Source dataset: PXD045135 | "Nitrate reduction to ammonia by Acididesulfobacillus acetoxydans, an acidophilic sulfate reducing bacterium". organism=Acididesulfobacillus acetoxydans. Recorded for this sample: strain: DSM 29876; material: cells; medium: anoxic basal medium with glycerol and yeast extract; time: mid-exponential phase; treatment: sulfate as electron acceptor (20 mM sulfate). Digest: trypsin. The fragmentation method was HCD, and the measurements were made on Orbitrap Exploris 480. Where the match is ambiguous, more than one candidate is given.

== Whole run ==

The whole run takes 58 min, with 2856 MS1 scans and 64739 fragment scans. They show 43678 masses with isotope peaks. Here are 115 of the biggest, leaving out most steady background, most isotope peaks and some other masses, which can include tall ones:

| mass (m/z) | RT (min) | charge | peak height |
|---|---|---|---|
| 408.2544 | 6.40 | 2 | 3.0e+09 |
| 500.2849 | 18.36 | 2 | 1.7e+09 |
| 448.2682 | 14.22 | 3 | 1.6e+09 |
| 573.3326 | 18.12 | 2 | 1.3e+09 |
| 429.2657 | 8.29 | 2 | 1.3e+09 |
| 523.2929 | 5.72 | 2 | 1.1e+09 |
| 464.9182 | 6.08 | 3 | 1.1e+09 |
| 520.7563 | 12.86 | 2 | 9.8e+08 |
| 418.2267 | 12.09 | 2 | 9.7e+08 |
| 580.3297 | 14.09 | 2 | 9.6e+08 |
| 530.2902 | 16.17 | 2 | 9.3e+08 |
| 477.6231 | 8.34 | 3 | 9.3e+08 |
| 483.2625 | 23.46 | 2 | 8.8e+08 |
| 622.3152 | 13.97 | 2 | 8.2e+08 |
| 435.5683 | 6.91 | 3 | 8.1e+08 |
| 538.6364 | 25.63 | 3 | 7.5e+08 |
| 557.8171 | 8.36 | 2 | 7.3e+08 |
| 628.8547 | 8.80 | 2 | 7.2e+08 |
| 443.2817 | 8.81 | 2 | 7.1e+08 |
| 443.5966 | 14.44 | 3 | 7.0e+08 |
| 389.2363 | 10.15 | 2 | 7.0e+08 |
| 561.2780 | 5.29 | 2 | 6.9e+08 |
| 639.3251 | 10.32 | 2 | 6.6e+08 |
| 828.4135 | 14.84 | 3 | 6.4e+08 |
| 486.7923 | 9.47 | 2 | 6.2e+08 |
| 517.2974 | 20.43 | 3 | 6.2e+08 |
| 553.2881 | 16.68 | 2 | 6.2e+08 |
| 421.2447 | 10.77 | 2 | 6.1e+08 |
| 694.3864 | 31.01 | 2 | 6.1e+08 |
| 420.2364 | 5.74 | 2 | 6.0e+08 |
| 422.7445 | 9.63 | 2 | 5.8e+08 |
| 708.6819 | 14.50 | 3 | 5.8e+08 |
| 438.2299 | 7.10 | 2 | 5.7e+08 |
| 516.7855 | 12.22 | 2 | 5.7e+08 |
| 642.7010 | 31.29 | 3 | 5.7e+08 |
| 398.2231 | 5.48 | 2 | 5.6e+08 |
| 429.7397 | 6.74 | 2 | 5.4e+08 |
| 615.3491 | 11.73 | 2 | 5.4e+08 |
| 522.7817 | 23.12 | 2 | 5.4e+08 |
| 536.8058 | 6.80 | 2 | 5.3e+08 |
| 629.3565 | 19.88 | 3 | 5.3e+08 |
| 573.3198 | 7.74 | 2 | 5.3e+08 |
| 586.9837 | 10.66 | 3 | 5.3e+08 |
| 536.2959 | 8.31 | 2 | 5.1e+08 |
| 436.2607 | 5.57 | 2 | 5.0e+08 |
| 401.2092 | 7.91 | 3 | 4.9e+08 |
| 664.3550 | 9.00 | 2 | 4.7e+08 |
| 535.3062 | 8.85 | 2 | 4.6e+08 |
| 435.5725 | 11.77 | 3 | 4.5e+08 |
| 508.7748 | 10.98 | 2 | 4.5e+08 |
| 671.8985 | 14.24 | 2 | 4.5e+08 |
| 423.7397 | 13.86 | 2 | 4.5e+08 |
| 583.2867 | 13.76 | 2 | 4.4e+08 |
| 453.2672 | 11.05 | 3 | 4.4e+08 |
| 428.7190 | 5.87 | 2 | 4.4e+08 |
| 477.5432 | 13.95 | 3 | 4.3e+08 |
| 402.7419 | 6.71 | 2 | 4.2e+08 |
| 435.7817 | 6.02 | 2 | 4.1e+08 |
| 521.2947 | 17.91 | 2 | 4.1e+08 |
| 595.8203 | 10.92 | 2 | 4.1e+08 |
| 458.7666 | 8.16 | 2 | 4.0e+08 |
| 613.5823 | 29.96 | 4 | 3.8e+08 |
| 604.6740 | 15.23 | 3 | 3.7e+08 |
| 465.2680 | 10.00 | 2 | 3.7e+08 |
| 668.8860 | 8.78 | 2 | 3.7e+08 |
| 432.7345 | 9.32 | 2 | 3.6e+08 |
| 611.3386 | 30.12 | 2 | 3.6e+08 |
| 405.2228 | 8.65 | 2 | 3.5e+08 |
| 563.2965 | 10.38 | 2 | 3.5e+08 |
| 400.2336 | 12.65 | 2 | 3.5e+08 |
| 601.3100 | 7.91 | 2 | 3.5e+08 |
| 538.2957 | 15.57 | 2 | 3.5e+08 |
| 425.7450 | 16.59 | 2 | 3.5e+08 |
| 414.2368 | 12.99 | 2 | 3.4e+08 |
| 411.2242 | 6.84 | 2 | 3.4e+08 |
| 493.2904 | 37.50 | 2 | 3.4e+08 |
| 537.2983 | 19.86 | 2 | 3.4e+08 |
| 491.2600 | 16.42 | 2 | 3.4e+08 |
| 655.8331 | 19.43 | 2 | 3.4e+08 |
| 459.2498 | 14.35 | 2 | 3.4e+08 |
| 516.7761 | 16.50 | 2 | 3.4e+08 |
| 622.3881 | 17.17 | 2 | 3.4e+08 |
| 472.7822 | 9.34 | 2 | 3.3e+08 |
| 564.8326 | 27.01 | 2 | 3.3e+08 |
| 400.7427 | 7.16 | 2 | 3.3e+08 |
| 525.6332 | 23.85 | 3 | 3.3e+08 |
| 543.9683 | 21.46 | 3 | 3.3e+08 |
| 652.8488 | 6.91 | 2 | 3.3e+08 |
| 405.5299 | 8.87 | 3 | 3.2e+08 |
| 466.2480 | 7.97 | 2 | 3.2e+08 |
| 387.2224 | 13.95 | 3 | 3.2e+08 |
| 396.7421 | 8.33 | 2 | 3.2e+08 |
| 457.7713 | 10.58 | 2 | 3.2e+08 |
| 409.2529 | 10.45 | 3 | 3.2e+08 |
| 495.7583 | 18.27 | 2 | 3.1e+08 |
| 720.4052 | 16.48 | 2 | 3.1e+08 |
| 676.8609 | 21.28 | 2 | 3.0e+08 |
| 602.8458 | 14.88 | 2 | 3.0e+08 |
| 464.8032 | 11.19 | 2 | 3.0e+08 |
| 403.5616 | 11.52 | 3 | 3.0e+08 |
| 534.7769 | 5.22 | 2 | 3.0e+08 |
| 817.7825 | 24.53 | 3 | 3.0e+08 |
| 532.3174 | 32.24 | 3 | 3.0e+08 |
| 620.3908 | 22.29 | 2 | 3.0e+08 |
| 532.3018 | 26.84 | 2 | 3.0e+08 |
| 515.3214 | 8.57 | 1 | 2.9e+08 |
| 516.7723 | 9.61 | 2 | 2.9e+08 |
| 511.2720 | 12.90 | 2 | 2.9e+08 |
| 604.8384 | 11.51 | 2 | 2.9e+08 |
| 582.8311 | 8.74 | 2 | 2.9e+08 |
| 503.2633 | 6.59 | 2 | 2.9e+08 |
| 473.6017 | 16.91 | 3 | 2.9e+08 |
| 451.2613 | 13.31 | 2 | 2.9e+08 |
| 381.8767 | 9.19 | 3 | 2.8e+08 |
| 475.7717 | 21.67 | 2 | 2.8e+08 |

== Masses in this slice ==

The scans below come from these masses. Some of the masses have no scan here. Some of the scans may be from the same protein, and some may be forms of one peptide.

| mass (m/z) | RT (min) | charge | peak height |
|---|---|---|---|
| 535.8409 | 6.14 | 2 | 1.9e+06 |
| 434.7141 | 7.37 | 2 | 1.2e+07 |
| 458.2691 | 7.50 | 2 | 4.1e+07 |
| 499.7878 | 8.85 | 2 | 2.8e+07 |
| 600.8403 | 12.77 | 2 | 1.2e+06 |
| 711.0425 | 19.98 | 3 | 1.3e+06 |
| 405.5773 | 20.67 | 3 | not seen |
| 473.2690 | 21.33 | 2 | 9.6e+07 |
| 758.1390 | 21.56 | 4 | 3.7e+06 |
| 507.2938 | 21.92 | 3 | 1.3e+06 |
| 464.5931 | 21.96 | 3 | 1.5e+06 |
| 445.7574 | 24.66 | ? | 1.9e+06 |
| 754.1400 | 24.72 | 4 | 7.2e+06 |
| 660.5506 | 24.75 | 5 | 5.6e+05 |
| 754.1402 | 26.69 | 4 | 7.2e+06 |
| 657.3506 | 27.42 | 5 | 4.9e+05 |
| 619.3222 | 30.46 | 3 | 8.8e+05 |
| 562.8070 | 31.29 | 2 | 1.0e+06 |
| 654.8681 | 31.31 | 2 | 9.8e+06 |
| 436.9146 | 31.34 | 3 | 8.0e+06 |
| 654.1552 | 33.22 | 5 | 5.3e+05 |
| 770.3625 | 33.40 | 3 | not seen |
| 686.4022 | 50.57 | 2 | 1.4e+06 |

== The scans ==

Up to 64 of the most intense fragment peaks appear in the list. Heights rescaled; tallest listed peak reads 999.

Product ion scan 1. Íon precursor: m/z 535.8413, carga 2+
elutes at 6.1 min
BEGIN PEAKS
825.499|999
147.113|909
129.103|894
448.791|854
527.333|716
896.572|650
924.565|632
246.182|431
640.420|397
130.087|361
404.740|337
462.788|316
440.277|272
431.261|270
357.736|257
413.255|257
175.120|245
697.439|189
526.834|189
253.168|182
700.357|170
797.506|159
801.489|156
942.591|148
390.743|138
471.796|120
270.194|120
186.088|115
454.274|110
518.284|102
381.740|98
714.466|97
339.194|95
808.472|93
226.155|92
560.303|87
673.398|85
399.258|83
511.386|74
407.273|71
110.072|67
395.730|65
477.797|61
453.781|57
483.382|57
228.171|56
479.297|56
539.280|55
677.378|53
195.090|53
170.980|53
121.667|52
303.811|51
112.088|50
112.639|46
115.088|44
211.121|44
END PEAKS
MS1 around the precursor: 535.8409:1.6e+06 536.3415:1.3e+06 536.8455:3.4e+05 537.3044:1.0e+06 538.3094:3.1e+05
Ion assignments:
y1 +K: 147.11
y2 +V: 246.18
y4 +GQ: 431.26
y5 +E: 560.30
y6 +I: 673.40
y7 +K: 801.49
y8^2 +R: 479.30
b2 +LR: 270.19
b5 +KIE: 640.42
b6 +G: 697.44
b7 +Q: 825.50
b7^2: 413.26
b8 +V: 924.57
b8^2: 462.79
y1-H2O: 129.10
y1-NH3: 130.09
y2-H2O: 228.17
b2-NH3: 253.17
b7-NH3: 808.47
b7-NH3^2: 404.74
b8-H2O^2: 453.78
b8-NH3^2: 454.27
a7: 797.51
a8: 896.57
precursor-H2O^2: 526.83
precursor-NH3^2: 527.33
int. GQ: 186.09
Imm-R-NH3: 112.09
Rank 1: LRKIEGQVK
Posterior probability: 99%
Other candidates: -
From: Metal-sensitive transcriptional repressor (DEACI_2380, A0A8S0VX91)

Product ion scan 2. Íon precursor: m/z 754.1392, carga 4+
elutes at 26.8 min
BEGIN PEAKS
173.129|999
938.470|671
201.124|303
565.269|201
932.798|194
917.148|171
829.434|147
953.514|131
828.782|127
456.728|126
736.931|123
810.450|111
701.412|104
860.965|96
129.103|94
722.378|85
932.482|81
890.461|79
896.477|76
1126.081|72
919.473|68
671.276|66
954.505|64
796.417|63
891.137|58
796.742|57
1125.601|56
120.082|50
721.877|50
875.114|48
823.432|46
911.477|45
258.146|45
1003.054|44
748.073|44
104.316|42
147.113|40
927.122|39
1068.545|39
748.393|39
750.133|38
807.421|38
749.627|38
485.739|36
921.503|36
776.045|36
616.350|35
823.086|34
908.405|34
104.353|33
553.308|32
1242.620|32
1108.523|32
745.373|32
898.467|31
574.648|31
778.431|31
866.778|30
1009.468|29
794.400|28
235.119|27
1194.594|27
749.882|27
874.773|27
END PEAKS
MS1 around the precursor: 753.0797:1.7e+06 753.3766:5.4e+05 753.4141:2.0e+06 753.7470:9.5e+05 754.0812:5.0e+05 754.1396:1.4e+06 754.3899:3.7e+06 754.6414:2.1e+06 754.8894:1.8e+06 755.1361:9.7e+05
Ion assignments:
y1 +K: 147.11
y11^2: 616.35
y13^2 +GL: 701.41
y14^2 +A: 736.93
y15^2 +M[Oxidation]: 810.45
y16^2 +T: 860.97
y17^2 +A: 896.48
y18^2 +N: 953.51
y19^2 +V: 1003.05
y20^2 +M: 1068.55
y21^2 +N: 1125.60
y22^3 +H: 796.42
y23^2 +P: 1242.62
y24^3 +N: 866.78
y25^3 +A: 890.46
y26^3 +S: 919.47
y27^3 +G: 938.47
b2 +SL: 201.12
b3 +G: 258.15
b10: 1009.47
b11 +V: 1108.52
b27^3: 932.80
y1-H2O: 129.10
a2: 173.13
precursor-H2O^4: 749.63
precursor-NH3^4: 749.88
int. PH: 235.12
precursor-NH3^4 iso1: 750.13
Rank 1: SLGSANPHNMVNATM[Oxidation]AGLTSLKRAEEVAK
Posterior probability: 99%
Other candidates: -
From: Small ribosomal subunit protein uS5 (rpsE, A0A8S0W1Z3)

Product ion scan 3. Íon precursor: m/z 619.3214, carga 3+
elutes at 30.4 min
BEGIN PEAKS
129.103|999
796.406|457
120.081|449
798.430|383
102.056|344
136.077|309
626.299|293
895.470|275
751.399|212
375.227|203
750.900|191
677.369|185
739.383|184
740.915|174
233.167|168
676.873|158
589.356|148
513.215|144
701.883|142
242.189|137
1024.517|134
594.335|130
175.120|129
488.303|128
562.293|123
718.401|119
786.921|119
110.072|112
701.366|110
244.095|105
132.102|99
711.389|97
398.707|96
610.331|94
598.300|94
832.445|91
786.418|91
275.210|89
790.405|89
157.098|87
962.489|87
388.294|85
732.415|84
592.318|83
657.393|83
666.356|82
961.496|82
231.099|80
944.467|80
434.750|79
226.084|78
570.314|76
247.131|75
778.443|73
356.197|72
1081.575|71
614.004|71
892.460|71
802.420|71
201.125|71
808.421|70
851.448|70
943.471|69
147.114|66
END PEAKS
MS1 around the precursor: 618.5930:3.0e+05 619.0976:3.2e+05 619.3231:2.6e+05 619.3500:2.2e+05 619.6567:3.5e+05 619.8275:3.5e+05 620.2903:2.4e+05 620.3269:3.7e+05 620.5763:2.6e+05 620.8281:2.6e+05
Ion assignments:
y1 +L: 132.10
y2 +D: 247.13
y3 +K: 375.23
y5 +TL: 589.36
y6 +E: 718.40
y7 +N: 832.45
y8 +E: 961.50
y13^2: 740.92
y15^3 +LD: 570.31
b4: 513.22
b5 +L: 626.30
b6 +I: 739.38
b7 +G: 796.41
b7^2: 398.71
b8 +V: 895.47
b9 +E: 1024.52
y8-H2O: 943.47
y8-NH3: 944.47
a5: 598.30
a6: 711.39
Imm-E: 102.06
Imm-H: 110.07
Rank 1: M[Oxidation]LDHLIGVENETLKDL
Posterior probability: 99%
Other candidates: -
From: GntR bacterial regulatory protein HTH signature (DEACI_2580, A0A8S0WGP5)

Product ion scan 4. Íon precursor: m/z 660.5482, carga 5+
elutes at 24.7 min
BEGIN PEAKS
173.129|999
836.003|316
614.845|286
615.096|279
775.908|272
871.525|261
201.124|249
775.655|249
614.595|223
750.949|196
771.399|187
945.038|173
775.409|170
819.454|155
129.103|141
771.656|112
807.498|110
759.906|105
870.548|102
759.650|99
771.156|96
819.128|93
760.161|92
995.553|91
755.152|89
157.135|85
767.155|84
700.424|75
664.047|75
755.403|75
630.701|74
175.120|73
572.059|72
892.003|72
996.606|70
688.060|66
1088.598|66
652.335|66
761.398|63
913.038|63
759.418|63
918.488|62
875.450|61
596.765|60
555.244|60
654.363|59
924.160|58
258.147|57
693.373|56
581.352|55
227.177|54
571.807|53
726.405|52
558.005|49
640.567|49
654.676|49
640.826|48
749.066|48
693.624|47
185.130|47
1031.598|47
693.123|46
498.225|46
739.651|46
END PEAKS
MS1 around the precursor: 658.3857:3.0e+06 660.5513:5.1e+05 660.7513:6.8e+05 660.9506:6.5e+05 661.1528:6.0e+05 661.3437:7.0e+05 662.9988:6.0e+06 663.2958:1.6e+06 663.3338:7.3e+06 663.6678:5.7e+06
Ion assignments:
y1 +R: 175.12
y12^2: 700.42
y13^2 +T: 750.95
y14^2 +L: 807.50
y15^2 +G: 836.00
y16^2 +A: 871.53
y16^3: 581.35
y17^2 +M[Oxidation]: 945.04
y18^2 +T: 995.55
y18^3: 664.05
b2 +SL: 201.12
b3 +G: 258.15
y17-CH4SO^2: 913.04
a2: 173.13
Rank 1: SLGSANPHNM[Oxidation]VNATM[Oxidation]AGLTSLKRAEEVAKLR
Posterior probability: 90%
Other candidates: -
From: Small ribosomal subunit protein uS5 (rpsE, A0A8S0W1Z3)

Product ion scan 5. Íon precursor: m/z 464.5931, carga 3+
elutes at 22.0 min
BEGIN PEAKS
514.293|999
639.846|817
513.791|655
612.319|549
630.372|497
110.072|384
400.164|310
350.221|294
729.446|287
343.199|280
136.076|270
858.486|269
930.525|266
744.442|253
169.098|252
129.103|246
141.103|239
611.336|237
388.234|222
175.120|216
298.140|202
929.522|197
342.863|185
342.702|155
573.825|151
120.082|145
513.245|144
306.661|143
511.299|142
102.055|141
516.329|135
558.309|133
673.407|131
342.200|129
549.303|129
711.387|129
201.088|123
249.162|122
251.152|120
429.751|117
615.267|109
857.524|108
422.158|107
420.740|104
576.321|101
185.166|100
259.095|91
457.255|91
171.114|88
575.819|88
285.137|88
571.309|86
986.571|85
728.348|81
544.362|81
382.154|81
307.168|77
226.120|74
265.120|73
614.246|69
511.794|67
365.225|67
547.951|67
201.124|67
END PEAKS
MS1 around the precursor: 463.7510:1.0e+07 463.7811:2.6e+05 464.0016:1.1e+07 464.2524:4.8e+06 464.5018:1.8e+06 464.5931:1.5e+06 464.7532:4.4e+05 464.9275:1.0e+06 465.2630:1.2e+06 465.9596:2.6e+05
Ion assignments:
y4: 544.36
y5 +E: 673.41
y6 +A: 744.44
y7 +I: 857.52
y8 +E: 986.57
y9^2 +E: 558.31
y10^2 +Y: 639.85
y1-H2O: 129.10
y9-H2O^2: 549.30
a2: 249.16
Imm-E: 102.06
Imm-Y: 136.08
Rank 1: IYEEIAEQLRK
Posterior probability: 99%
Other candidates: -
From: GntR bacterial regulatory protein HTH signature (DEACI_2580, A0A8S0WGP5)
Looks chimeric with: VIHFDVDPAEVNKNVR, charge 4, m/z 463.75; its peaks: y1 175.12, b3 350.22, y3 388.23, y4 516.33, b5 612.32, y5 630.37, b6 711.39, y6 729.45, y7 858.49, y8 929.52

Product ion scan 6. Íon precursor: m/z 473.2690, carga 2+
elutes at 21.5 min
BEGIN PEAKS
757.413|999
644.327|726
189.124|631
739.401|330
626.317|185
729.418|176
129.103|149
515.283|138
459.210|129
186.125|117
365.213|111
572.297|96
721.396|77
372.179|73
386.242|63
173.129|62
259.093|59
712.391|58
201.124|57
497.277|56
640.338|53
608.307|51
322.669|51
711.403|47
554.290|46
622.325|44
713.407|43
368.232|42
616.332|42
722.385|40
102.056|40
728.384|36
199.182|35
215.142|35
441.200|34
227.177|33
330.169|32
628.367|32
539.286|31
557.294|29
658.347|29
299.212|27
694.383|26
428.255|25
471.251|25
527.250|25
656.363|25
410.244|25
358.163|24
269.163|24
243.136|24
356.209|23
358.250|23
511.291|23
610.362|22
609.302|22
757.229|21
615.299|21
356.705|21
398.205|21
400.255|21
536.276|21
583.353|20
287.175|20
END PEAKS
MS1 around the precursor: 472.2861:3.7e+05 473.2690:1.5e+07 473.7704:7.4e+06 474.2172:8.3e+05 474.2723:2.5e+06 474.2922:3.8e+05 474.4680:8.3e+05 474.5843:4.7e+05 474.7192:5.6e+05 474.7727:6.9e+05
Ion assignments:
y2 +LG: 189.12
b2 +GK: 186.13
b3 +T: 287.18
b4 +V: 386.24
b5 +E: 515.28
b6 +E: 644.33
b6^2: 322.67
b7 +I: 757.41
b3-H2O: 269.16
b4-H2O: 368.23
b5-H2O: 497.28
b6-H2O: 626.32
b7-H2O: 739.40
a6: 616.33
a7: 729.42
int. TV-CO: 173.13
int. IL-CO: 199.18
int. TV: 201.12
int. EI-CO: 215.14
int. IL: 227.18
int. EI: 243.14
int. EE: 259.09
int. TVE: 330.17
int. VEE: 358.16
int. EEI: 372.18
int. TVEE: 459.21
Imm-E: 102.06
Rank 1: GKTVEEILG
Posterior probability: 99%
Other candidates: -
From: Small ribosomal subunit protein uS5 (rpsE, A0A8S0W1Z3)

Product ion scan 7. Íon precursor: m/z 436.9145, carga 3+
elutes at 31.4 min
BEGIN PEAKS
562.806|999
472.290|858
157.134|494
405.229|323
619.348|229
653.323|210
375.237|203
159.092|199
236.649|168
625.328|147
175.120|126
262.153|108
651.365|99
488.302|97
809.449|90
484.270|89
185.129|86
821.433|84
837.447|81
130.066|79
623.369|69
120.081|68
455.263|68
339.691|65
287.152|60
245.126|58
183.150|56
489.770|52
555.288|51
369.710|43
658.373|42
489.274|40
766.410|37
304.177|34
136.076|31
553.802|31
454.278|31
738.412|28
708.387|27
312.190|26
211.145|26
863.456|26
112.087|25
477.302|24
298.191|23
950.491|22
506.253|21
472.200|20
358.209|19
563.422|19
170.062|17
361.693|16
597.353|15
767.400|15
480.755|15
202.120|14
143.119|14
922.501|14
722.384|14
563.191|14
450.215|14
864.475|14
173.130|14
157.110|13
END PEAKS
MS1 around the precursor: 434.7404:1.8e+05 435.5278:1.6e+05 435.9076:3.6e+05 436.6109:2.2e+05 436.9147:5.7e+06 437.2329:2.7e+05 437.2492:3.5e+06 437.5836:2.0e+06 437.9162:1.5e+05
Ion assignments:
y1 +R: 175.12
y2 +S: 262.15
y3 +L: 375.24
y4 +P: 472.29
y4^2: 236.65
y5 +W: 658.37
y6 +Y: 821.43
y7^2 +R: 489.27
y8^2 +F: 562.81
y9^2 +L: 619.35
b2 +AL: 185.13
b4 +FR: 488.30
b5 +Y: 651.37
b6 +W: 837.45
y1-H2O: 157.11
y2-NH3: 245.13
y3-NH3: 358.21
y4-H2O: 454.28
y4-NH3: 455.26
y7-NH3^2: 480.76
y8-H2O^2: 553.80
a2: 157.13
a5: 623.37
a6: 809.45
int. PL-CO: 183.15
int. PL: 211.15
int. FR: 304.18
int. RYW: 506.25
int. FRYW: 653.32
Imm-R-NH3: 112.09
Imm-F: 120.08
Imm-Y: 136.08
Imm-W: 159.09
Rank 1: ALFRYWPLSR
Posterior probability: 99%
Other candidates: -
From: Signal peptidase I (DEACI_2613, A0A8S0WGJ5)

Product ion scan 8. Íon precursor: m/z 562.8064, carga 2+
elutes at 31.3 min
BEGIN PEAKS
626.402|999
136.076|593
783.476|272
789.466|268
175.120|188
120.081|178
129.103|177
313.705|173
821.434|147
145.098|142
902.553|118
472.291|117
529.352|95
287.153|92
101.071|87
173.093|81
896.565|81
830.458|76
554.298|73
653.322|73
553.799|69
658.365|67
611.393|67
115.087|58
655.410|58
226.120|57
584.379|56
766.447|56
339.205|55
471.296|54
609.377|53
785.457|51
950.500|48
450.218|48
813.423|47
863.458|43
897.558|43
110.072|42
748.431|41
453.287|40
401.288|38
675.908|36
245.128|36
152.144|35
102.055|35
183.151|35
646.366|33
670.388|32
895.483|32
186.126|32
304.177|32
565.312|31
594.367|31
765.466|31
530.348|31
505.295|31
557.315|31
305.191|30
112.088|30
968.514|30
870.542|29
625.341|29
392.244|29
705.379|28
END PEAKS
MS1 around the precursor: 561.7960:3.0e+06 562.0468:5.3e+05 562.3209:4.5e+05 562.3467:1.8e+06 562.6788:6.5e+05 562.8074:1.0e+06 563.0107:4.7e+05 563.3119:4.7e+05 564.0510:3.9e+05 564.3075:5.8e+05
Compared with scan 7, this peptide measures about 184.12 Da lighter. The peaks in common include scan 7's y1, y4, y5 and y6. Shifted by that mass: that scan's b4 to 304.18 (b2 here), b6 to 653.32 (b4 here).
Ion assignments:
y1 +R: 175.12
y4 +PLS: 472.29
y5 +W: 658.37
y6 +Y: 821.43
b2 +FR: 304.18
b4 +YW: 653.32
b6 +PL: 863.46
b7 +S: 950.50
y2-NH3: 245.13
b2-NH3: 287.15
b3-NH3: 450.22
precursor-H2O^2: 553.80
precursor-NH3^2: 554.30
Imm-R-NH3: 112.09
Imm-F: 120.08
Imm-Y: 136.08
Rank 1: FRYWPLSR
Posterior probability: 98%
Other candidates: -
From: Signal peptidase I (DEACI_2613, A0A8S0WGJ5)

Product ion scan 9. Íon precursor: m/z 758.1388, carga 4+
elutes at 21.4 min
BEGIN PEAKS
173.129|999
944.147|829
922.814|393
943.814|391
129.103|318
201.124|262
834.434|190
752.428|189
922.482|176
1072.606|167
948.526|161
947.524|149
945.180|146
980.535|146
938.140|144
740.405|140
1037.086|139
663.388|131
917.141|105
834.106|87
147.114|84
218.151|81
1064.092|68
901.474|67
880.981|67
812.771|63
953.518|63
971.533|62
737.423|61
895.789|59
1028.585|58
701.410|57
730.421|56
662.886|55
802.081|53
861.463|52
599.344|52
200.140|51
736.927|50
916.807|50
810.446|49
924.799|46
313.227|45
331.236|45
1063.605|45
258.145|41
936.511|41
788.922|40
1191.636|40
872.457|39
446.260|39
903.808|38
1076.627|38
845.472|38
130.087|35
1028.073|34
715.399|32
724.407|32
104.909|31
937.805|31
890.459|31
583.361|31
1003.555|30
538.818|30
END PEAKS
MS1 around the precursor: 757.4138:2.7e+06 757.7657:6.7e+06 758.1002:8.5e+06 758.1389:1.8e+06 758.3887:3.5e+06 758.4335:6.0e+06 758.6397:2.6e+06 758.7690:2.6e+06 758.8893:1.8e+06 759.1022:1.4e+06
Compared with scan 2, this peptide measures about 16.00 Da heavier. The peaks in common include scan 2's b2, b3, y1, y13^2, y14^2, y15^2 and y18^2. Moved by the same mass, divided by the ion's charge: scan 2's b27^3 to 938.14, y25^3 to 895.79, y26^3 to 924.80, y27^3 to 943.81.
Ion assignments:
y1 +K: 147.11
y2 +A: 218.15
y4 +EV: 446.26
y13^2: 701.41
y14^2 +A: 736.93
y15^2 +M[Oxidation]: 810.45
y18^2 +NAT: 953.52
y23^3: 834.11
y25^3 +AN: 895.79
y26^3 +S: 924.80
y27^3 +G: 943.81
b2 +SL: 201.12
b3 +G: 258.15
b27^3: 938.14
y1-H2O: 129.10
y1-NH3: 130.09
a2: 173.13
y14^2 iso1: 737.42
y23^3 iso1: 834.43
y27^3 iso1: 944.15
Rank 1: SLGSANPHNM[Oxidation]VNATM[Oxidation]AGLTSLKRAEEVAK
Posterior probability: 90%
Other candidates: -
From: Small ribosomal subunit protein uS5 (rpsE, A0A8S0W1Z3)
Looks chimeric with: KAIAQAIEQKDKPYLQDLAK, charge 3, m/z 757.77; its peaks: b2 200.14, b3 313.23, y3 331.24, b6 583.36, y8 947.52

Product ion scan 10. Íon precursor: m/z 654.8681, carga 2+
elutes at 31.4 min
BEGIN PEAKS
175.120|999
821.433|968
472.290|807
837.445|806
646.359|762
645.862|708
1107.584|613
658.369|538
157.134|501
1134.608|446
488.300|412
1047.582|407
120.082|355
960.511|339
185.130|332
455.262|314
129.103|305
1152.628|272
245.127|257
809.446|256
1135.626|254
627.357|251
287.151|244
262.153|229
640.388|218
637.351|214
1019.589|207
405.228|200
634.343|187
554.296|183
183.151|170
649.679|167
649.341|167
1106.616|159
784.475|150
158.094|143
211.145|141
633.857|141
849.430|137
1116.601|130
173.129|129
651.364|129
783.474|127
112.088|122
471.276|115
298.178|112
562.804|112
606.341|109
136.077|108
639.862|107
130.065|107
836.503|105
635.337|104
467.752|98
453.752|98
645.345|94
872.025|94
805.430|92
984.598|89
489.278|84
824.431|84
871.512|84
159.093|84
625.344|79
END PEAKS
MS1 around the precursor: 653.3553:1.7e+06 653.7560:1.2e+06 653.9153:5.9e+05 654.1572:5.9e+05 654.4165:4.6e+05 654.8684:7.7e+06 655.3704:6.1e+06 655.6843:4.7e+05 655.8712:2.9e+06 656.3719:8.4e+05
The same neutral mass as scan 7, at another charge and at about the same time. Shared peaks include that scan's b5, b6, y1, y2, y4, y5, y6 and y8^2.
Ion assignments:
y1 +R: 175.12
y2 +S: 262.15
y4 +PL: 472.29
y5 +W: 658.37
y6 +Y: 821.43
y8^2 +FR: 562.80
b2 +AL: 185.13
b4 +FR: 488.30
b5 +Y: 651.36
b6 +W: 837.45
b7^2 +P: 467.75
b8 +L: 1047.58
b9 +S: 1134.61
y1-NH3: 158.09
y2-NH3: 245.13
y4-NH3: 455.26
y7-NH3: 960.51
y8-NH3: 1107.58
y8-NH3^2: 554.30
b4-NH3: 471.28
b5-NH3: 634.34
b9-H2O: 1116.60
a2: 157.13
a6: 809.45
a8: 1019.59
a9: 1106.62
precursor-H2O^2: 645.86
precursor-NH3^2: 646.36
int. PL-CO: 183.15
int. PL: 211.15
int. PLS: 298.18
Imm-R-NH3: 112.09
Imm-F: 120.08
Imm-Y: 136.08
Imm-W: 159.09
Rank 1: ALFRYWPLSR
Posterior probability: 99%
Other candidates: -
From: Signal peptidase I (DEACI_2613, A0A8S0WGJ5)

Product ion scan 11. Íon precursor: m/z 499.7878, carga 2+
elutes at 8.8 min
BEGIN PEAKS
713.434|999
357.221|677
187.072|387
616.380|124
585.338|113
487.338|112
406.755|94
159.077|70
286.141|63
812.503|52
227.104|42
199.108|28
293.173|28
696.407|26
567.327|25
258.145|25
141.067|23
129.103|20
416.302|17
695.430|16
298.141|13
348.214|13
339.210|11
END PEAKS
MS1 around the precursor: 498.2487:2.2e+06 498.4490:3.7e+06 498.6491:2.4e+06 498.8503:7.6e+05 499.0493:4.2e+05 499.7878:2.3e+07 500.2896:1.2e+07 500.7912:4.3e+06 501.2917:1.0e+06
Ion assignments:
y3 +IRK: 416.30
y4 +A: 487.34
y5 +E: 616.38
y6 +P: 713.43
y6^2: 357.22
y7 +V: 812.50
y7^2: 406.76
b2 +GE: 187.07
b3 +V: 286.14
y1-H2O: 129.10
y6-H2O: 695.43
y6-NH3: 696.41
y6-H2O^2: 348.21
a2: 159.08
a3: 258.15
int. PE-CO: 199.11
int. PE: 227.10
int. PEA: 298.14
int. PEAIR: 567.33
Rank 1: GEVPEAIRK
Posterior probability: 99%
Other candidates: -
From: Small ribosomal subunit protein uS5 (rpsE, A0A8S0W1Z3)

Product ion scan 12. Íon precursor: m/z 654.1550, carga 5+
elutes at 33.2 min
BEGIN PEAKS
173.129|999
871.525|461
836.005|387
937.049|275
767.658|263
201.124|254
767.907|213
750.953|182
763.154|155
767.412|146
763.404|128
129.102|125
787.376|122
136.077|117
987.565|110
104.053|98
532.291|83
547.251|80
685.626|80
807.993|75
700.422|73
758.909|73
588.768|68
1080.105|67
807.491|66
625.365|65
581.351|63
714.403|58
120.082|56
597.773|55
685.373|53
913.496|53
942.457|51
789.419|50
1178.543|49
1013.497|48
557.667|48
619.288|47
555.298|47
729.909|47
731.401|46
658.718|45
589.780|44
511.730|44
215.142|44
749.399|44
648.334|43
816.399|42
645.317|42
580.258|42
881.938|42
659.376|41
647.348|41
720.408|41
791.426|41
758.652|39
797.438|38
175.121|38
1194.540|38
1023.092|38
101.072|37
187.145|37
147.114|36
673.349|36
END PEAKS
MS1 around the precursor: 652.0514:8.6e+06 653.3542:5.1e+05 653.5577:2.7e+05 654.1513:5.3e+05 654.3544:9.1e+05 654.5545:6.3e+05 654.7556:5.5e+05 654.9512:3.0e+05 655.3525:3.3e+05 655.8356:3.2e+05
Compared with scan 4, this peptide measures about 31.97 Da lighter. The peaks in common include scan 4's b2, y1, y12^2, y13^2, y14^2, y15^2, y16^2 and y16^3.
Ion assignments:
y1 +R: 175.12
y12^2: 700.42
y13^2 +T: 750.95
y14^2 +L: 807.49
y15^2 +G: 836.01
y15^3: 557.67
y16^2 +A: 871.53
y16^3: 581.35
y17^2 +M: 937.05
y18^2 +T: 987.57
y18^3: 658.72
y19^2 +A: 1023.09
y20^2 +N: 1080.11
y20^3: 720.41
b2 +SL: 201.12
a2: 173.13
int. LT-CO: 187.15
int. LT: 215.14
Imm-M: 104.05
y14^2 iso1: 807.99
Rank 1: SLGSANPHNMVNATMAGLTSLKRAEEVAKLR
Posterior probability: 90%
Other candidates: -
From: Small ribosomal subunit protein uS5 (rpsE, A0A8S0W1Z3)

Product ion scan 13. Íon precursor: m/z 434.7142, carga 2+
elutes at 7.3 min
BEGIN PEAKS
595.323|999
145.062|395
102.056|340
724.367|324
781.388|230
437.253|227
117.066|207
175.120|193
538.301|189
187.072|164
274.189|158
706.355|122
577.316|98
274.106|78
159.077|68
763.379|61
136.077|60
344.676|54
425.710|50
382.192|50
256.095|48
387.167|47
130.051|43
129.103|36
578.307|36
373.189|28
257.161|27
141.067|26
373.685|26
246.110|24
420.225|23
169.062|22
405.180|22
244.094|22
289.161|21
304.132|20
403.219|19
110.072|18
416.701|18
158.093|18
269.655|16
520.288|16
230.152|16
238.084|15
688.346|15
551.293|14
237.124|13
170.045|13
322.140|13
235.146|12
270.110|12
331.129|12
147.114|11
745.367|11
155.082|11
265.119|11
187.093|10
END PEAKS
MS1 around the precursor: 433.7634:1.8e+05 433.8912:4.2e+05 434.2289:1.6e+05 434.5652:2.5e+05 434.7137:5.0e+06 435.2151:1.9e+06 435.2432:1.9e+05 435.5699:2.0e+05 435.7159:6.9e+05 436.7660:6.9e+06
Ion assignments:
y1 +R: 175.12
y2 +V: 274.19
y3 +Y: 437.25
y4 +T: 538.30
y4^2: 269.66
y5 +G: 595.32
y6 +E: 724.37
y7 +G: 781.39
b2 +SG: 145.06
b3 +E: 274.11
b4 +G: 331.13
y1-NH3: 158.09
y2-NH3: 257.16
y3-NH3: 420.23
y4-H2O: 520.29
y5-H2O: 577.32
y5-H2O^2: 289.16
y6-H2O: 706.36
y7-H2O: 763.38
y7-H2O^2: 382.19
b3-H2O: 256.10
a2: 117.07
a3: 246.11
precursor-H2O^2: 425.71
int. GT-H2O: 141.07
int. GT: 159.08
int. GE-H2O: 169.06
int. GE: 187.07
int. TY-CO: 237.12
int. GEG: 244.09
int. TY: 265.12
int. GTY-H2O: 304.13
int. GTY: 322.14
Imm-E: 102.06
Imm-Y: 136.08
Rank 1: SGEGTYVR
Posterior probability: 99%
Other candidates: -
From: GntR bacterial regulatory protein HTH signature (DEACI_2580, A0A8S0WGP5)

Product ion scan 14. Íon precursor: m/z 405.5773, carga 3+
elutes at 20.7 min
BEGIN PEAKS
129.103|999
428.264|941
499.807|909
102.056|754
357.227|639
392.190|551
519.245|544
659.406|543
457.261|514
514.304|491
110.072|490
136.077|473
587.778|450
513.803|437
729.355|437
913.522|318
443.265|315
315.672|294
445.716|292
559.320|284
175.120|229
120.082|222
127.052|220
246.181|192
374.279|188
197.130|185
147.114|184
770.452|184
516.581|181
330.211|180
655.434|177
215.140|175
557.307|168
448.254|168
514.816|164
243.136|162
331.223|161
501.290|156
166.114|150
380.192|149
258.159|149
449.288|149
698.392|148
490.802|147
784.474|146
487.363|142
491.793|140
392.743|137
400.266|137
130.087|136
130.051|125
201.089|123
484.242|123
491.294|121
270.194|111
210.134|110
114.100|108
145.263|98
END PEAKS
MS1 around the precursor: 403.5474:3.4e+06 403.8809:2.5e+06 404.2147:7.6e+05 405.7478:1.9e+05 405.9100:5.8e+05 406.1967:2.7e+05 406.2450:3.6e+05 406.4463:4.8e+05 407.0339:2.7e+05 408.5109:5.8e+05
Against scan 6, the neutral mass is about 269.19 Da heavier. Shifted by that mass, divided by the ion's charge: that scan's b4 to 655.43 (b6 here), b5 to 784.47 (b7 here), b6 to 913.52 (b8 here), b6^2 to 457.26 (b8^2 here).
Ion assignments:
b2 +LR: 270.19
b6: 655.43
b7 +E: 784.47
b7^2: 392.74
b8 +E: 913.52
b8^2: 457.26
b9^2 +I: 513.80
b8-H2O^2: 448.25
Imm-E: 102.06
b9^2 iso1: 514.30
Rank 1: LRGKTVEEILG
Posterior probability: 90%
Other candidates: -
From: Small ribosomal subunit protein uS5 (rpsE, A0A8S0W1Z3)

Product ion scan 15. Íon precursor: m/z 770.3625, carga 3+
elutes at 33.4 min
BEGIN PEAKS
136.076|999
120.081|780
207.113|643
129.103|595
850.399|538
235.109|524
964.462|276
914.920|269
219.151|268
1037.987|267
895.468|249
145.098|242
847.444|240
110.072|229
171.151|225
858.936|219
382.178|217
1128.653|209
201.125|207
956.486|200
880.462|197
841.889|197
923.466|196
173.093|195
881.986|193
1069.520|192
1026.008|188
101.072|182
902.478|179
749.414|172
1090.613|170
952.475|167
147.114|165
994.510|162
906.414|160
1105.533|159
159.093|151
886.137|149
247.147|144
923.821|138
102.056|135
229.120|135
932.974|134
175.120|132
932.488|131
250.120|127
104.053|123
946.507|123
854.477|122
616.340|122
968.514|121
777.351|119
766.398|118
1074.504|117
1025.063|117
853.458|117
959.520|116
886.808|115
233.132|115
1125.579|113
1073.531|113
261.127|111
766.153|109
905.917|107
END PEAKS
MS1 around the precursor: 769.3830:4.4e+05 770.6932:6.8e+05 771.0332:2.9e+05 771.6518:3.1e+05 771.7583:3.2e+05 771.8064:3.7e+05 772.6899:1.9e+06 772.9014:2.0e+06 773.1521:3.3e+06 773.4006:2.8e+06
Ion assignments:
y7: 777.35
y14^2: 850.40
y15^2 +E: 914.92
y16^2 +V: 964.46
y17^2 +F: 1037.99
b2 +YA: 235.11
b3 +F: 382.18
y14-NH3^2: 841.89
y15-H2O^2: 905.92
y15-NH3^2: 906.41
a2: 207.11
Imm-E: 102.06
Imm-M: 104.05
Imm-F: 120.08
Imm-Y: 136.08
Rank 1: YAFVEPMFRDYLAKDSNNE
Posterior probability: 90%
Other candidates: -
From: ATPase (DEACI_0020, A0A8S0W1J7)

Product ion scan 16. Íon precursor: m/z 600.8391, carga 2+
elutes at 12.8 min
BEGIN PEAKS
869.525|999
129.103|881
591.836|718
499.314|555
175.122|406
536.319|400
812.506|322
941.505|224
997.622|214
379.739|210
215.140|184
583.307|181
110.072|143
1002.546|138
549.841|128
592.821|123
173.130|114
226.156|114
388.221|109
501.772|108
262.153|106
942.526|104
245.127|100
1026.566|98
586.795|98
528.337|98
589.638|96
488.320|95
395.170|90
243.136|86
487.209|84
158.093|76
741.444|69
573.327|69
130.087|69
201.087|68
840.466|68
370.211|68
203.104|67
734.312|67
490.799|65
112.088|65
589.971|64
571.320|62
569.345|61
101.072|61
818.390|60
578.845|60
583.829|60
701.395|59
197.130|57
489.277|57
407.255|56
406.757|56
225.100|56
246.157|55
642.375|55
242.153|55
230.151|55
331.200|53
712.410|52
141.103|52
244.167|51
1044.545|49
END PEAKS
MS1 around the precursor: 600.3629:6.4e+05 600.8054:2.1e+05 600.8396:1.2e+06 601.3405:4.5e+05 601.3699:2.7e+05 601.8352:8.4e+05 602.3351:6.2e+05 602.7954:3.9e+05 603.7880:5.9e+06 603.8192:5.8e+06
Ion assignments:
y1 +R: 175.12
y2 +S: 262.15
y4 +QV: 489.28
y6^2 +RL: 379.74
y9^2 +LAE: 536.32
b2 +EL: 243.14
b6: 712.41
b7 +Q: 840.47
b9 +VS: 1026.57
y1-NH3: 158.09
y2-NH3: 245.13
y6-NH3: 741.44
a2: 215.14
precursor-H2O^2: 591.84
Imm-Q: 101.07
Imm-R-NH3: 112.09
Rank 1: ELAERLQVSR
Posterior probability: 99%
Other candidates: -
From: GntR bacterial regulatory protein HTH signature (DEACI_2580, A0A8S0WGP5)
Looks chimeric with: TTKGPQVLLSR, charge 2, m/z 600.36; its peaks: b2 203.10, b3 331.20, b4 388.22, y4 488.32, y7 812.51, y8 869.53, y9 997.62

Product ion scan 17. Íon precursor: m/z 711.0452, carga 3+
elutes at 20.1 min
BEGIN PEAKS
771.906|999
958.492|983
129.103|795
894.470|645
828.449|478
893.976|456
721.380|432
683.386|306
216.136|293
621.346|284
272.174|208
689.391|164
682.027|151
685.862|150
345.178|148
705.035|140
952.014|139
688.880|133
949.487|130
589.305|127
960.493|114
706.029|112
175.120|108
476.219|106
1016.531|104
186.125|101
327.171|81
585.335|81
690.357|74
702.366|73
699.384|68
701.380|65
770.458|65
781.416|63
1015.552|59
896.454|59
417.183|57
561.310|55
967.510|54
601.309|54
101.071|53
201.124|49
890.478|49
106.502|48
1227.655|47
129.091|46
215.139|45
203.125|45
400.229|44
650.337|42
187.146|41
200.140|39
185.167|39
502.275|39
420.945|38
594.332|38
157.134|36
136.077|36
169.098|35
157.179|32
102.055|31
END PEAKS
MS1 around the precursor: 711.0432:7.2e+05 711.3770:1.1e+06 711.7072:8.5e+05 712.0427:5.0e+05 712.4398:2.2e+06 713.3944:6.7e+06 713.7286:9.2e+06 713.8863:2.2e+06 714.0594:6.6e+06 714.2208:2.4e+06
Ion assignments:
y1 +R: 175.12
y12^2: 621.35
y13^2 +E: 685.86
y14^2 +A: 721.38
y15^2 +T: 771.91
y16^2 +L: 828.45
y17^2 +M: 893.98
y18^2 +E: 958.49
y19^3 +K: 682.03
b2 +SK: 216.14
b3 +E: 345.18
b4 +M: 476.22
b5 +L: 589.31
b6 +T: 690.36
y18-H2O^2: 949.49
b3-H2O: 327.17
a5: 561.31
precursor-H2O^3: 705.04
int. LT-CO: 187.15
int. LT: 215.14
int. KEML: 502.28
Imm-Q: 101.07
Imm-E: 102.06
y17^2 iso1: 894.47
Rank 1: SKEMLTAEGQAAAAAQLRER
Posterior probability: 90%
Other candidates: -
From: ATP-dependent 6-phosphofructokinase (pfkA, A0A8S0Y2V6)

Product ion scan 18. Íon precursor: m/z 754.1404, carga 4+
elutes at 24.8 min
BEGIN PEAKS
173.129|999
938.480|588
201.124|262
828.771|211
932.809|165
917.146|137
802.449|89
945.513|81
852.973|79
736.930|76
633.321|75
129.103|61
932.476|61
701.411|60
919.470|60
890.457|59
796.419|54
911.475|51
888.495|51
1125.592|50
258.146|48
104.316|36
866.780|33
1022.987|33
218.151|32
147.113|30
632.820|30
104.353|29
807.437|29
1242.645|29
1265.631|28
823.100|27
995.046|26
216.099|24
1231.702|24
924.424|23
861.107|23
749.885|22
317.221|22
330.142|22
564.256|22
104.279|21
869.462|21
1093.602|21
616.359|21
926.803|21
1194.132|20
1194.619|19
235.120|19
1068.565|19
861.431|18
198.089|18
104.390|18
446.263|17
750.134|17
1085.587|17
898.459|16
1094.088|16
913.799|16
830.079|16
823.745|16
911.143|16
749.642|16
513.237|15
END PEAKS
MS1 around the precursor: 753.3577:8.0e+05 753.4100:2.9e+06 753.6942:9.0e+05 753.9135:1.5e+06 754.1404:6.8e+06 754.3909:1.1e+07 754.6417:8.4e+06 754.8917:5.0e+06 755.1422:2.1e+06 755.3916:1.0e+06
Same precursor as scan 2, but 2 min earlier. A modification may sit on another residue here, which would move the fragments between the two sites. The peaks in common include that scan's y20^2, y21^2, y22^3, y23^2, y24^3, y25^3, y26^3 and y27^3.
Ion assignments:
y1 +K: 147.11
y2 +A: 218.15
y3 +V: 317.22
y4 +E: 446.26
y7 +RAE: 802.45
y11: 1231.70
y11^2: 616.36
y13^2 +GL: 701.41
y14^2 +A: 736.93
y16^2 +TM: 852.97
y17^2 +A: 888.50
y18^2 +N: 945.51
y19^2 +V: 995.05
y20^2 +M[Oxidation]: 1068.57
y21^2 +N: 1125.59
y22^2 +H: 1194.13
y22^3: 796.42
y23^2 +P: 1242.65
y23^3: 828.77
y24^3 +N: 866.78
y25^3 +A: 890.46
y26^3 +S: 919.47
y27^3 +G: 938.48
b2 +SL: 201.12
b3 +G: 258.15
b10^2: 513.24
b27^3: 932.81
y1-H2O: 129.10
a2: 173.13
precursor-H2O^4: 749.64
precursor-NH3^4: 749.89
int. GSA-H2O: 198.09
int. GSA: 216.10
int. PH: 235.12
int. GSAN: 330.14
precursor-NH3^4 iso1: 750.13
Rank 1: SLGSANPHNM[Oxidation]VNATMAGLTSLKRAEEVAK
Posterior probability: 99%
Other candidates: -
From: Small ribosomal subunit protein uS5 (rpsE, A0A8S0W1Z3)

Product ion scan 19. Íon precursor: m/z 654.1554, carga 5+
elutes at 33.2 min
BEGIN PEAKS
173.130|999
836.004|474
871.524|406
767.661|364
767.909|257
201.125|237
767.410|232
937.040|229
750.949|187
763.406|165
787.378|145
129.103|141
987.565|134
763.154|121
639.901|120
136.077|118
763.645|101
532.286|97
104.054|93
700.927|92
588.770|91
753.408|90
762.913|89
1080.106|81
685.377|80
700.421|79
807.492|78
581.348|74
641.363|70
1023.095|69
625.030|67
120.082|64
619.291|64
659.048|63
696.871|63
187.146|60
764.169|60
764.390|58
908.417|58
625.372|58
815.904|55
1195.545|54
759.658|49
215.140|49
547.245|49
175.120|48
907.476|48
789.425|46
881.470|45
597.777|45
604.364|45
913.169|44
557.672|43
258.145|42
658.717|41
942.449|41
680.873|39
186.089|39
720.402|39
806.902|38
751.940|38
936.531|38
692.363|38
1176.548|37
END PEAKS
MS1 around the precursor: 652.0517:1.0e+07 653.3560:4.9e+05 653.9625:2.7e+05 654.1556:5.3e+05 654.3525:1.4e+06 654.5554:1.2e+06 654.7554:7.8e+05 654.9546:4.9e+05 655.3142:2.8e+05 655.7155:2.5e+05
Same precursor as scan 12 and at about the same time. The peaks in common include that scan's y16^2, y16^3, y17^2, y18^2, y18^3, y19^2, y20^2 and y20^3.
Ion assignments:
y1 +R: 175.12
y12^2: 700.42
y13^2 +T: 750.95
y14^2 +L: 807.49
y15^2 +G: 836.00
y15^3: 557.67
y16^2 +A: 871.52
y16^3: 581.35
y17^2 +M: 937.04
y17^3: 625.03
y18^2 +T: 987.57
y18^3: 658.72
y19^2 +A: 1023.10
y20^2 +N: 1080.11
y20^3: 720.40
y25^3: 913.17
b2 +SL: 201.13
b3 +G: 258.15
a2: 173.13
int. AN: 186.09
int. LT-CO: 187.15
int. LT: 215.14
Imm-M: 104.05
y18^3 iso1: 659.05
y12^2 iso1: 700.93
Rank 1: SLGSANPHNMVNATMAGLTSLKRAEEVAKLR
Posterior probability: 90%
Other candidates: -
From: Small ribosomal subunit protein uS5 (rpsE, A0A8S0W1Z3)

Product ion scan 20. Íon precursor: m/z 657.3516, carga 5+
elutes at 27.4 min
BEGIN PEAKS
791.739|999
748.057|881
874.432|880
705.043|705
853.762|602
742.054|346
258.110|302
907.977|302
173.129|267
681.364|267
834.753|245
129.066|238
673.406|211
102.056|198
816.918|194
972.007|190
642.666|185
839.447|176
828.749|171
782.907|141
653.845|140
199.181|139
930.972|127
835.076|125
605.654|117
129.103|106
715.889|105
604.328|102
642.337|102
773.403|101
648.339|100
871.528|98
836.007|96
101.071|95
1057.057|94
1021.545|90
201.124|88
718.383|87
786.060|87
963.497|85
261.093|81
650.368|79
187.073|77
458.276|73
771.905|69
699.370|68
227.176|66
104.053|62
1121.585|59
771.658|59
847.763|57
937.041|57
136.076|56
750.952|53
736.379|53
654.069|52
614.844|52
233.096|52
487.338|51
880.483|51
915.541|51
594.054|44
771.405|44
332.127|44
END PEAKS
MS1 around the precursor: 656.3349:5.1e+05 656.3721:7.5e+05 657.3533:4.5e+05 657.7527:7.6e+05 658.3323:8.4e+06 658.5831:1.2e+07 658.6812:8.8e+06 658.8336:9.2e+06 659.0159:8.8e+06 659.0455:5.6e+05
Ion assignments:
y4: 487.34
y8: 915.54
y8^2: 458.28
y13^2: 750.95
y15^2 +GL: 836.01
y16^2 +A: 871.53
y17^2 +M: 937.04
b2 +SL: 201.12
a2: 173.13
Imm-E: 102.06
Imm-M: 104.05
Rank 1: SLGSANPHNM[Oxidation]VNATMAGLTSLKRAEEVAKLR
Posterior probability: 50%
Other candidates: SLGSANPHNMVNATM[Oxidation]AGLTSLKRAEEVAKLR, 10%
From: Small ribosomal subunit protein uS5 (rpsE, A0A8S0W1Z3), if the peptide is right

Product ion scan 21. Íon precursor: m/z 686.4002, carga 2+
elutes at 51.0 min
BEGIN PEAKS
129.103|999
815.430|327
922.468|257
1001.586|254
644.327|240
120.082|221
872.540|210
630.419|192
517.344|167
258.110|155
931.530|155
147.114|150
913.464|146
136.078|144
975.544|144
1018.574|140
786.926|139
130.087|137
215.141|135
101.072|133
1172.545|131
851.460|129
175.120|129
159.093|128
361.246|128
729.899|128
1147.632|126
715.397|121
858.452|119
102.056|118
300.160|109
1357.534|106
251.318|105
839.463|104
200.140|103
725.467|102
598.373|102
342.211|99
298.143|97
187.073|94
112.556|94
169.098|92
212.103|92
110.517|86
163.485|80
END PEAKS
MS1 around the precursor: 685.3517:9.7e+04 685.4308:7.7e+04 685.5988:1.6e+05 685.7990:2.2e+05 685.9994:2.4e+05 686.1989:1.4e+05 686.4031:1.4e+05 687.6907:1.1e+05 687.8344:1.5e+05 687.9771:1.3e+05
Ion assignments:
y1 +K: 147.11
y3 +LT: 361.25
y5 +GV: 517.34
y6 +I: 630.42
y8 +EL: 872.54
y9 +E: 1001.59
b2 +EG: 187.07
b3 +A: 258.11
y1-H2O: 129.10
y1-NH3: 130.09
a1: 102.06
Rank 1: EGAIEELIGVLTK
Posterior probability: 90%
Other candidates: -
From: Metal-sensitive transcriptional repressor (DEACI_2380, A0A8S0VX91)

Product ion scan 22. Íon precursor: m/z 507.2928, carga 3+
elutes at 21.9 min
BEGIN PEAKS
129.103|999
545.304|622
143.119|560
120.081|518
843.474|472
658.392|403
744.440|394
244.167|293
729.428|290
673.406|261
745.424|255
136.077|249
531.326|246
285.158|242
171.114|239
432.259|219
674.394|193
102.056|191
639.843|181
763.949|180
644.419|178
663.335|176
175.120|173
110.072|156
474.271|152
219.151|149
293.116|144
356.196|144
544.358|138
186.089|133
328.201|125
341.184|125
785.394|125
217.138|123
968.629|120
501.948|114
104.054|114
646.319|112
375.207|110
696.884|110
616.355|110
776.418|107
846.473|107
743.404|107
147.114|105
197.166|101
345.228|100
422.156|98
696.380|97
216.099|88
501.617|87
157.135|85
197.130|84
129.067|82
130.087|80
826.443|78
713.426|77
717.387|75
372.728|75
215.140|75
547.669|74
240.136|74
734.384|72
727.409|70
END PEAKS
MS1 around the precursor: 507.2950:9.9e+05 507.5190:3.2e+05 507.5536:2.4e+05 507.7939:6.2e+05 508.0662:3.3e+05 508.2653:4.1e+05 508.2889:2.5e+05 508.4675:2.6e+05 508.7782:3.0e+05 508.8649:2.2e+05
Relative to scan 5, this peptide measures about 128.10 Da heavier. The peaks in common include that scan's y4, y5, y6 and y10^2.
Ion assignments:
y1 +K: 147.11
y4 +QLR: 544.36
y5 +E: 673.41
y6 +A: 744.44
y6^2: 372.73
y10^2: 639.84
y11^2 +I: 696.38
b5: 663.34
b6 +I: 776.42
y1-H2O: 129.10
y1-NH3: 130.09
y5-H2O^2: 328.20
y6-NH3: 727.41
b5-NH3: 646.32
precursor-NH3^3: 501.62
Imm-E: 102.06
Imm-Y: 136.08
precursor-NH3^3 iso1: 501.95
y11^2 iso1: 696.88
Rank 1: KIYEEIAEQLRK
Posterior probability: 99%
Other candidates: -
From: GntR bacterial regulatory protein HTH signature (DEACI_2580, A0A8S0WGP5)

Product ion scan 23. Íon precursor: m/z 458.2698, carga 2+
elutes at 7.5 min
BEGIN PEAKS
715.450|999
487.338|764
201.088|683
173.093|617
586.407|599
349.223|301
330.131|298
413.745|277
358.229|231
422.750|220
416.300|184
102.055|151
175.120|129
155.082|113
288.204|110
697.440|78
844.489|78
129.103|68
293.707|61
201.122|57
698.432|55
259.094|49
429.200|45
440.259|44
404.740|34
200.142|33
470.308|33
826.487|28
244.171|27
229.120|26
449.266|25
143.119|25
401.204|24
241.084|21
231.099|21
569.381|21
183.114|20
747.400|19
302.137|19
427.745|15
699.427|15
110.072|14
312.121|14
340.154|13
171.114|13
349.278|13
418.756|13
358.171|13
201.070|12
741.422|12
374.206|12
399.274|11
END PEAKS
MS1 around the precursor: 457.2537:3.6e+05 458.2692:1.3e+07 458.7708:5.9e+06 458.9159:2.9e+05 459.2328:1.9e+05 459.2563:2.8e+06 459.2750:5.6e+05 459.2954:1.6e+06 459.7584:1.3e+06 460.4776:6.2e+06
Ion assignments:
y1 +R: 175.12
y2 +L: 288.20
y3 +K: 416.30
y4 +A: 487.34
y4^2: 244.17
y5 +V: 586.41
y5^2: 293.71
y6 +E: 715.45
y6^2: 358.23
y7 +E: 844.49
y7^2: 422.75
b2 +AE: 201.09
b3 +E: 330.13
b4 +V: 429.20
b7 +AKL: 741.42
y3-NH3: 399.27
y4-NH3: 470.31
y5-NH3: 569.38
y6-H2O: 697.44
y6-H2O^2: 349.22
y7-H2O: 826.49
y7-H2O^2: 413.75
b3-H2O: 312.12
a2: 173.09
a3: 302.14
a4: 401.20
precursor-H2O^2: 449.27
int. VA-CO: 143.12
int. VA: 171.11
int. AK: 200.14
int. EV-CO: 201.12
int. EV: 229.12
int. EE-CO: 231.10
int. EE-H2O: 241.08
int. EE: 259.09
Imm-E: 102.06
Rank 1: AEEVAKLR
Posterior probability: 99%
Other candidates: -
From: Small ribosomal subunit protein uS5 (rpsE, A0A8S0W1Z3)

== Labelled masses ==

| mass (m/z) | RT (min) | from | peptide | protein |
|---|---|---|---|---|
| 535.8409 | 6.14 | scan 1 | LRKIEGQVK | Metal-sensitive transcriptional repressor (A0A8S0VX91) |
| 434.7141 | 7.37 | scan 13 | SGEGTYVR | GntR bacterial regulatory protein HTH signature (A0A8S0WGP5) |
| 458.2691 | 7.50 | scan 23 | AEEVAKLR | rpsE |
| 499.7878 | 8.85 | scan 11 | GEVPEAIRK | rpsE |
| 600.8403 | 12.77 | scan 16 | ELAERLQVSR | GntR bacterial regulatory protein HTH signature (A0A8S0WGP5) |
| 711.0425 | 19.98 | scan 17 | SKEMLTAEGQAAAAAQLRER | pfkA |
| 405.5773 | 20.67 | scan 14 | LRGKTVEEILG | rpsE |
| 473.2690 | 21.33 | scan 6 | GKTVEEILG | rpsE |
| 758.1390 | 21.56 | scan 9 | SLGSANPHNM[Oxidation]VNATM[Oxidation]AGLTSLKRAEEVAK | rpsE |
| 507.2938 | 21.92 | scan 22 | KIYEEIAEQLRK | GntR bacterial regulatory protein HTH signature (A0A8S0WGP5) |
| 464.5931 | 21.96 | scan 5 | IYEEIAEQLRK | GntR bacterial regulatory protein HTH signature (A0A8S0WGP5) |
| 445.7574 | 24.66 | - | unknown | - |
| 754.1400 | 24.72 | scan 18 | SLGSANPHNM[Oxidation]VNATMAGLTSLKRAEEVAK | rpsE |
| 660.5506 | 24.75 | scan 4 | SLGSANPHNM[Oxidation]VNATM[Oxidation]AGLTSLKRAEEVAKLR | rpsE |
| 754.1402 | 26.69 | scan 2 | SLGSANPHNMVNATM[Oxidation]AGLTSLKRAEEVAK | rpsE |
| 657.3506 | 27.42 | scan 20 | SLGSANPHNM[Oxidation]VNATMAGLTSLKRAEEVAKLR (only a guess) | rpsE, if the peptide is right |
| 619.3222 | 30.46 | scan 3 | M[Oxidation]LDHLIGVENETLKDL | GntR bacterial regulatory protein HTH signature (A0A8S0WGP5) |
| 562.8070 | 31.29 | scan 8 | FRYWPLSR | Signal peptidase I (A0A8S0WGJ5) |
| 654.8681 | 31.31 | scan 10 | ALFRYWPLSR | Signal peptidase I (A0A8S0WGJ5) |
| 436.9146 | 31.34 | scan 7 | ALFRYWPLSR | Signal peptidase I (A0A8S0WGJ5) |
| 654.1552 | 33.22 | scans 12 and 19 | SLGSANPHNMVNATMAGLTSLKRAEEVAKLR | rpsE |
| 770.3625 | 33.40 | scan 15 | YAFVEPMFRDYLAKDSNNE | ATPase (A0A8S0W1J7) |
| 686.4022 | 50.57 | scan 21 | EGAIEELIGVLTK | Metal-sensitive transcriptional repressor (A0A8S0VX91) |

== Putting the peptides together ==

- Scans 1 and 21: 2 peptides of Metal-sensitive transcriptional repressor (DEACI_2380, A0A8S0VX91). These scans cover residues 17-25 and 77-89 of its 92 residues.
- Scans 2, 4, 6, 9, 11, 12, 14, 18, 19 and 23: 6 peptides of Small ribosomal subunit protein uS5 (rpsE, A0A8S0W1Z3). These scans cover residues 54-62 and 127-166 of its 166 residues. Scan 20 may belong here too.
- Scans 3, 5, 13, 16 and 22: 5 peptides of GntR bacterial regulatory protein HTH signature (DEACI_2580, A0A8S0WGP5). These scans cover residues 13-24, 42-51, 71-78 and 222-237 of its 237 residues.
- Scans 7, 8 and 10: 2 peptides of Signal peptidase I (DEACI_2613, A0A8S0WGJ5). These scans cover residues 166-175 of its 181 residues.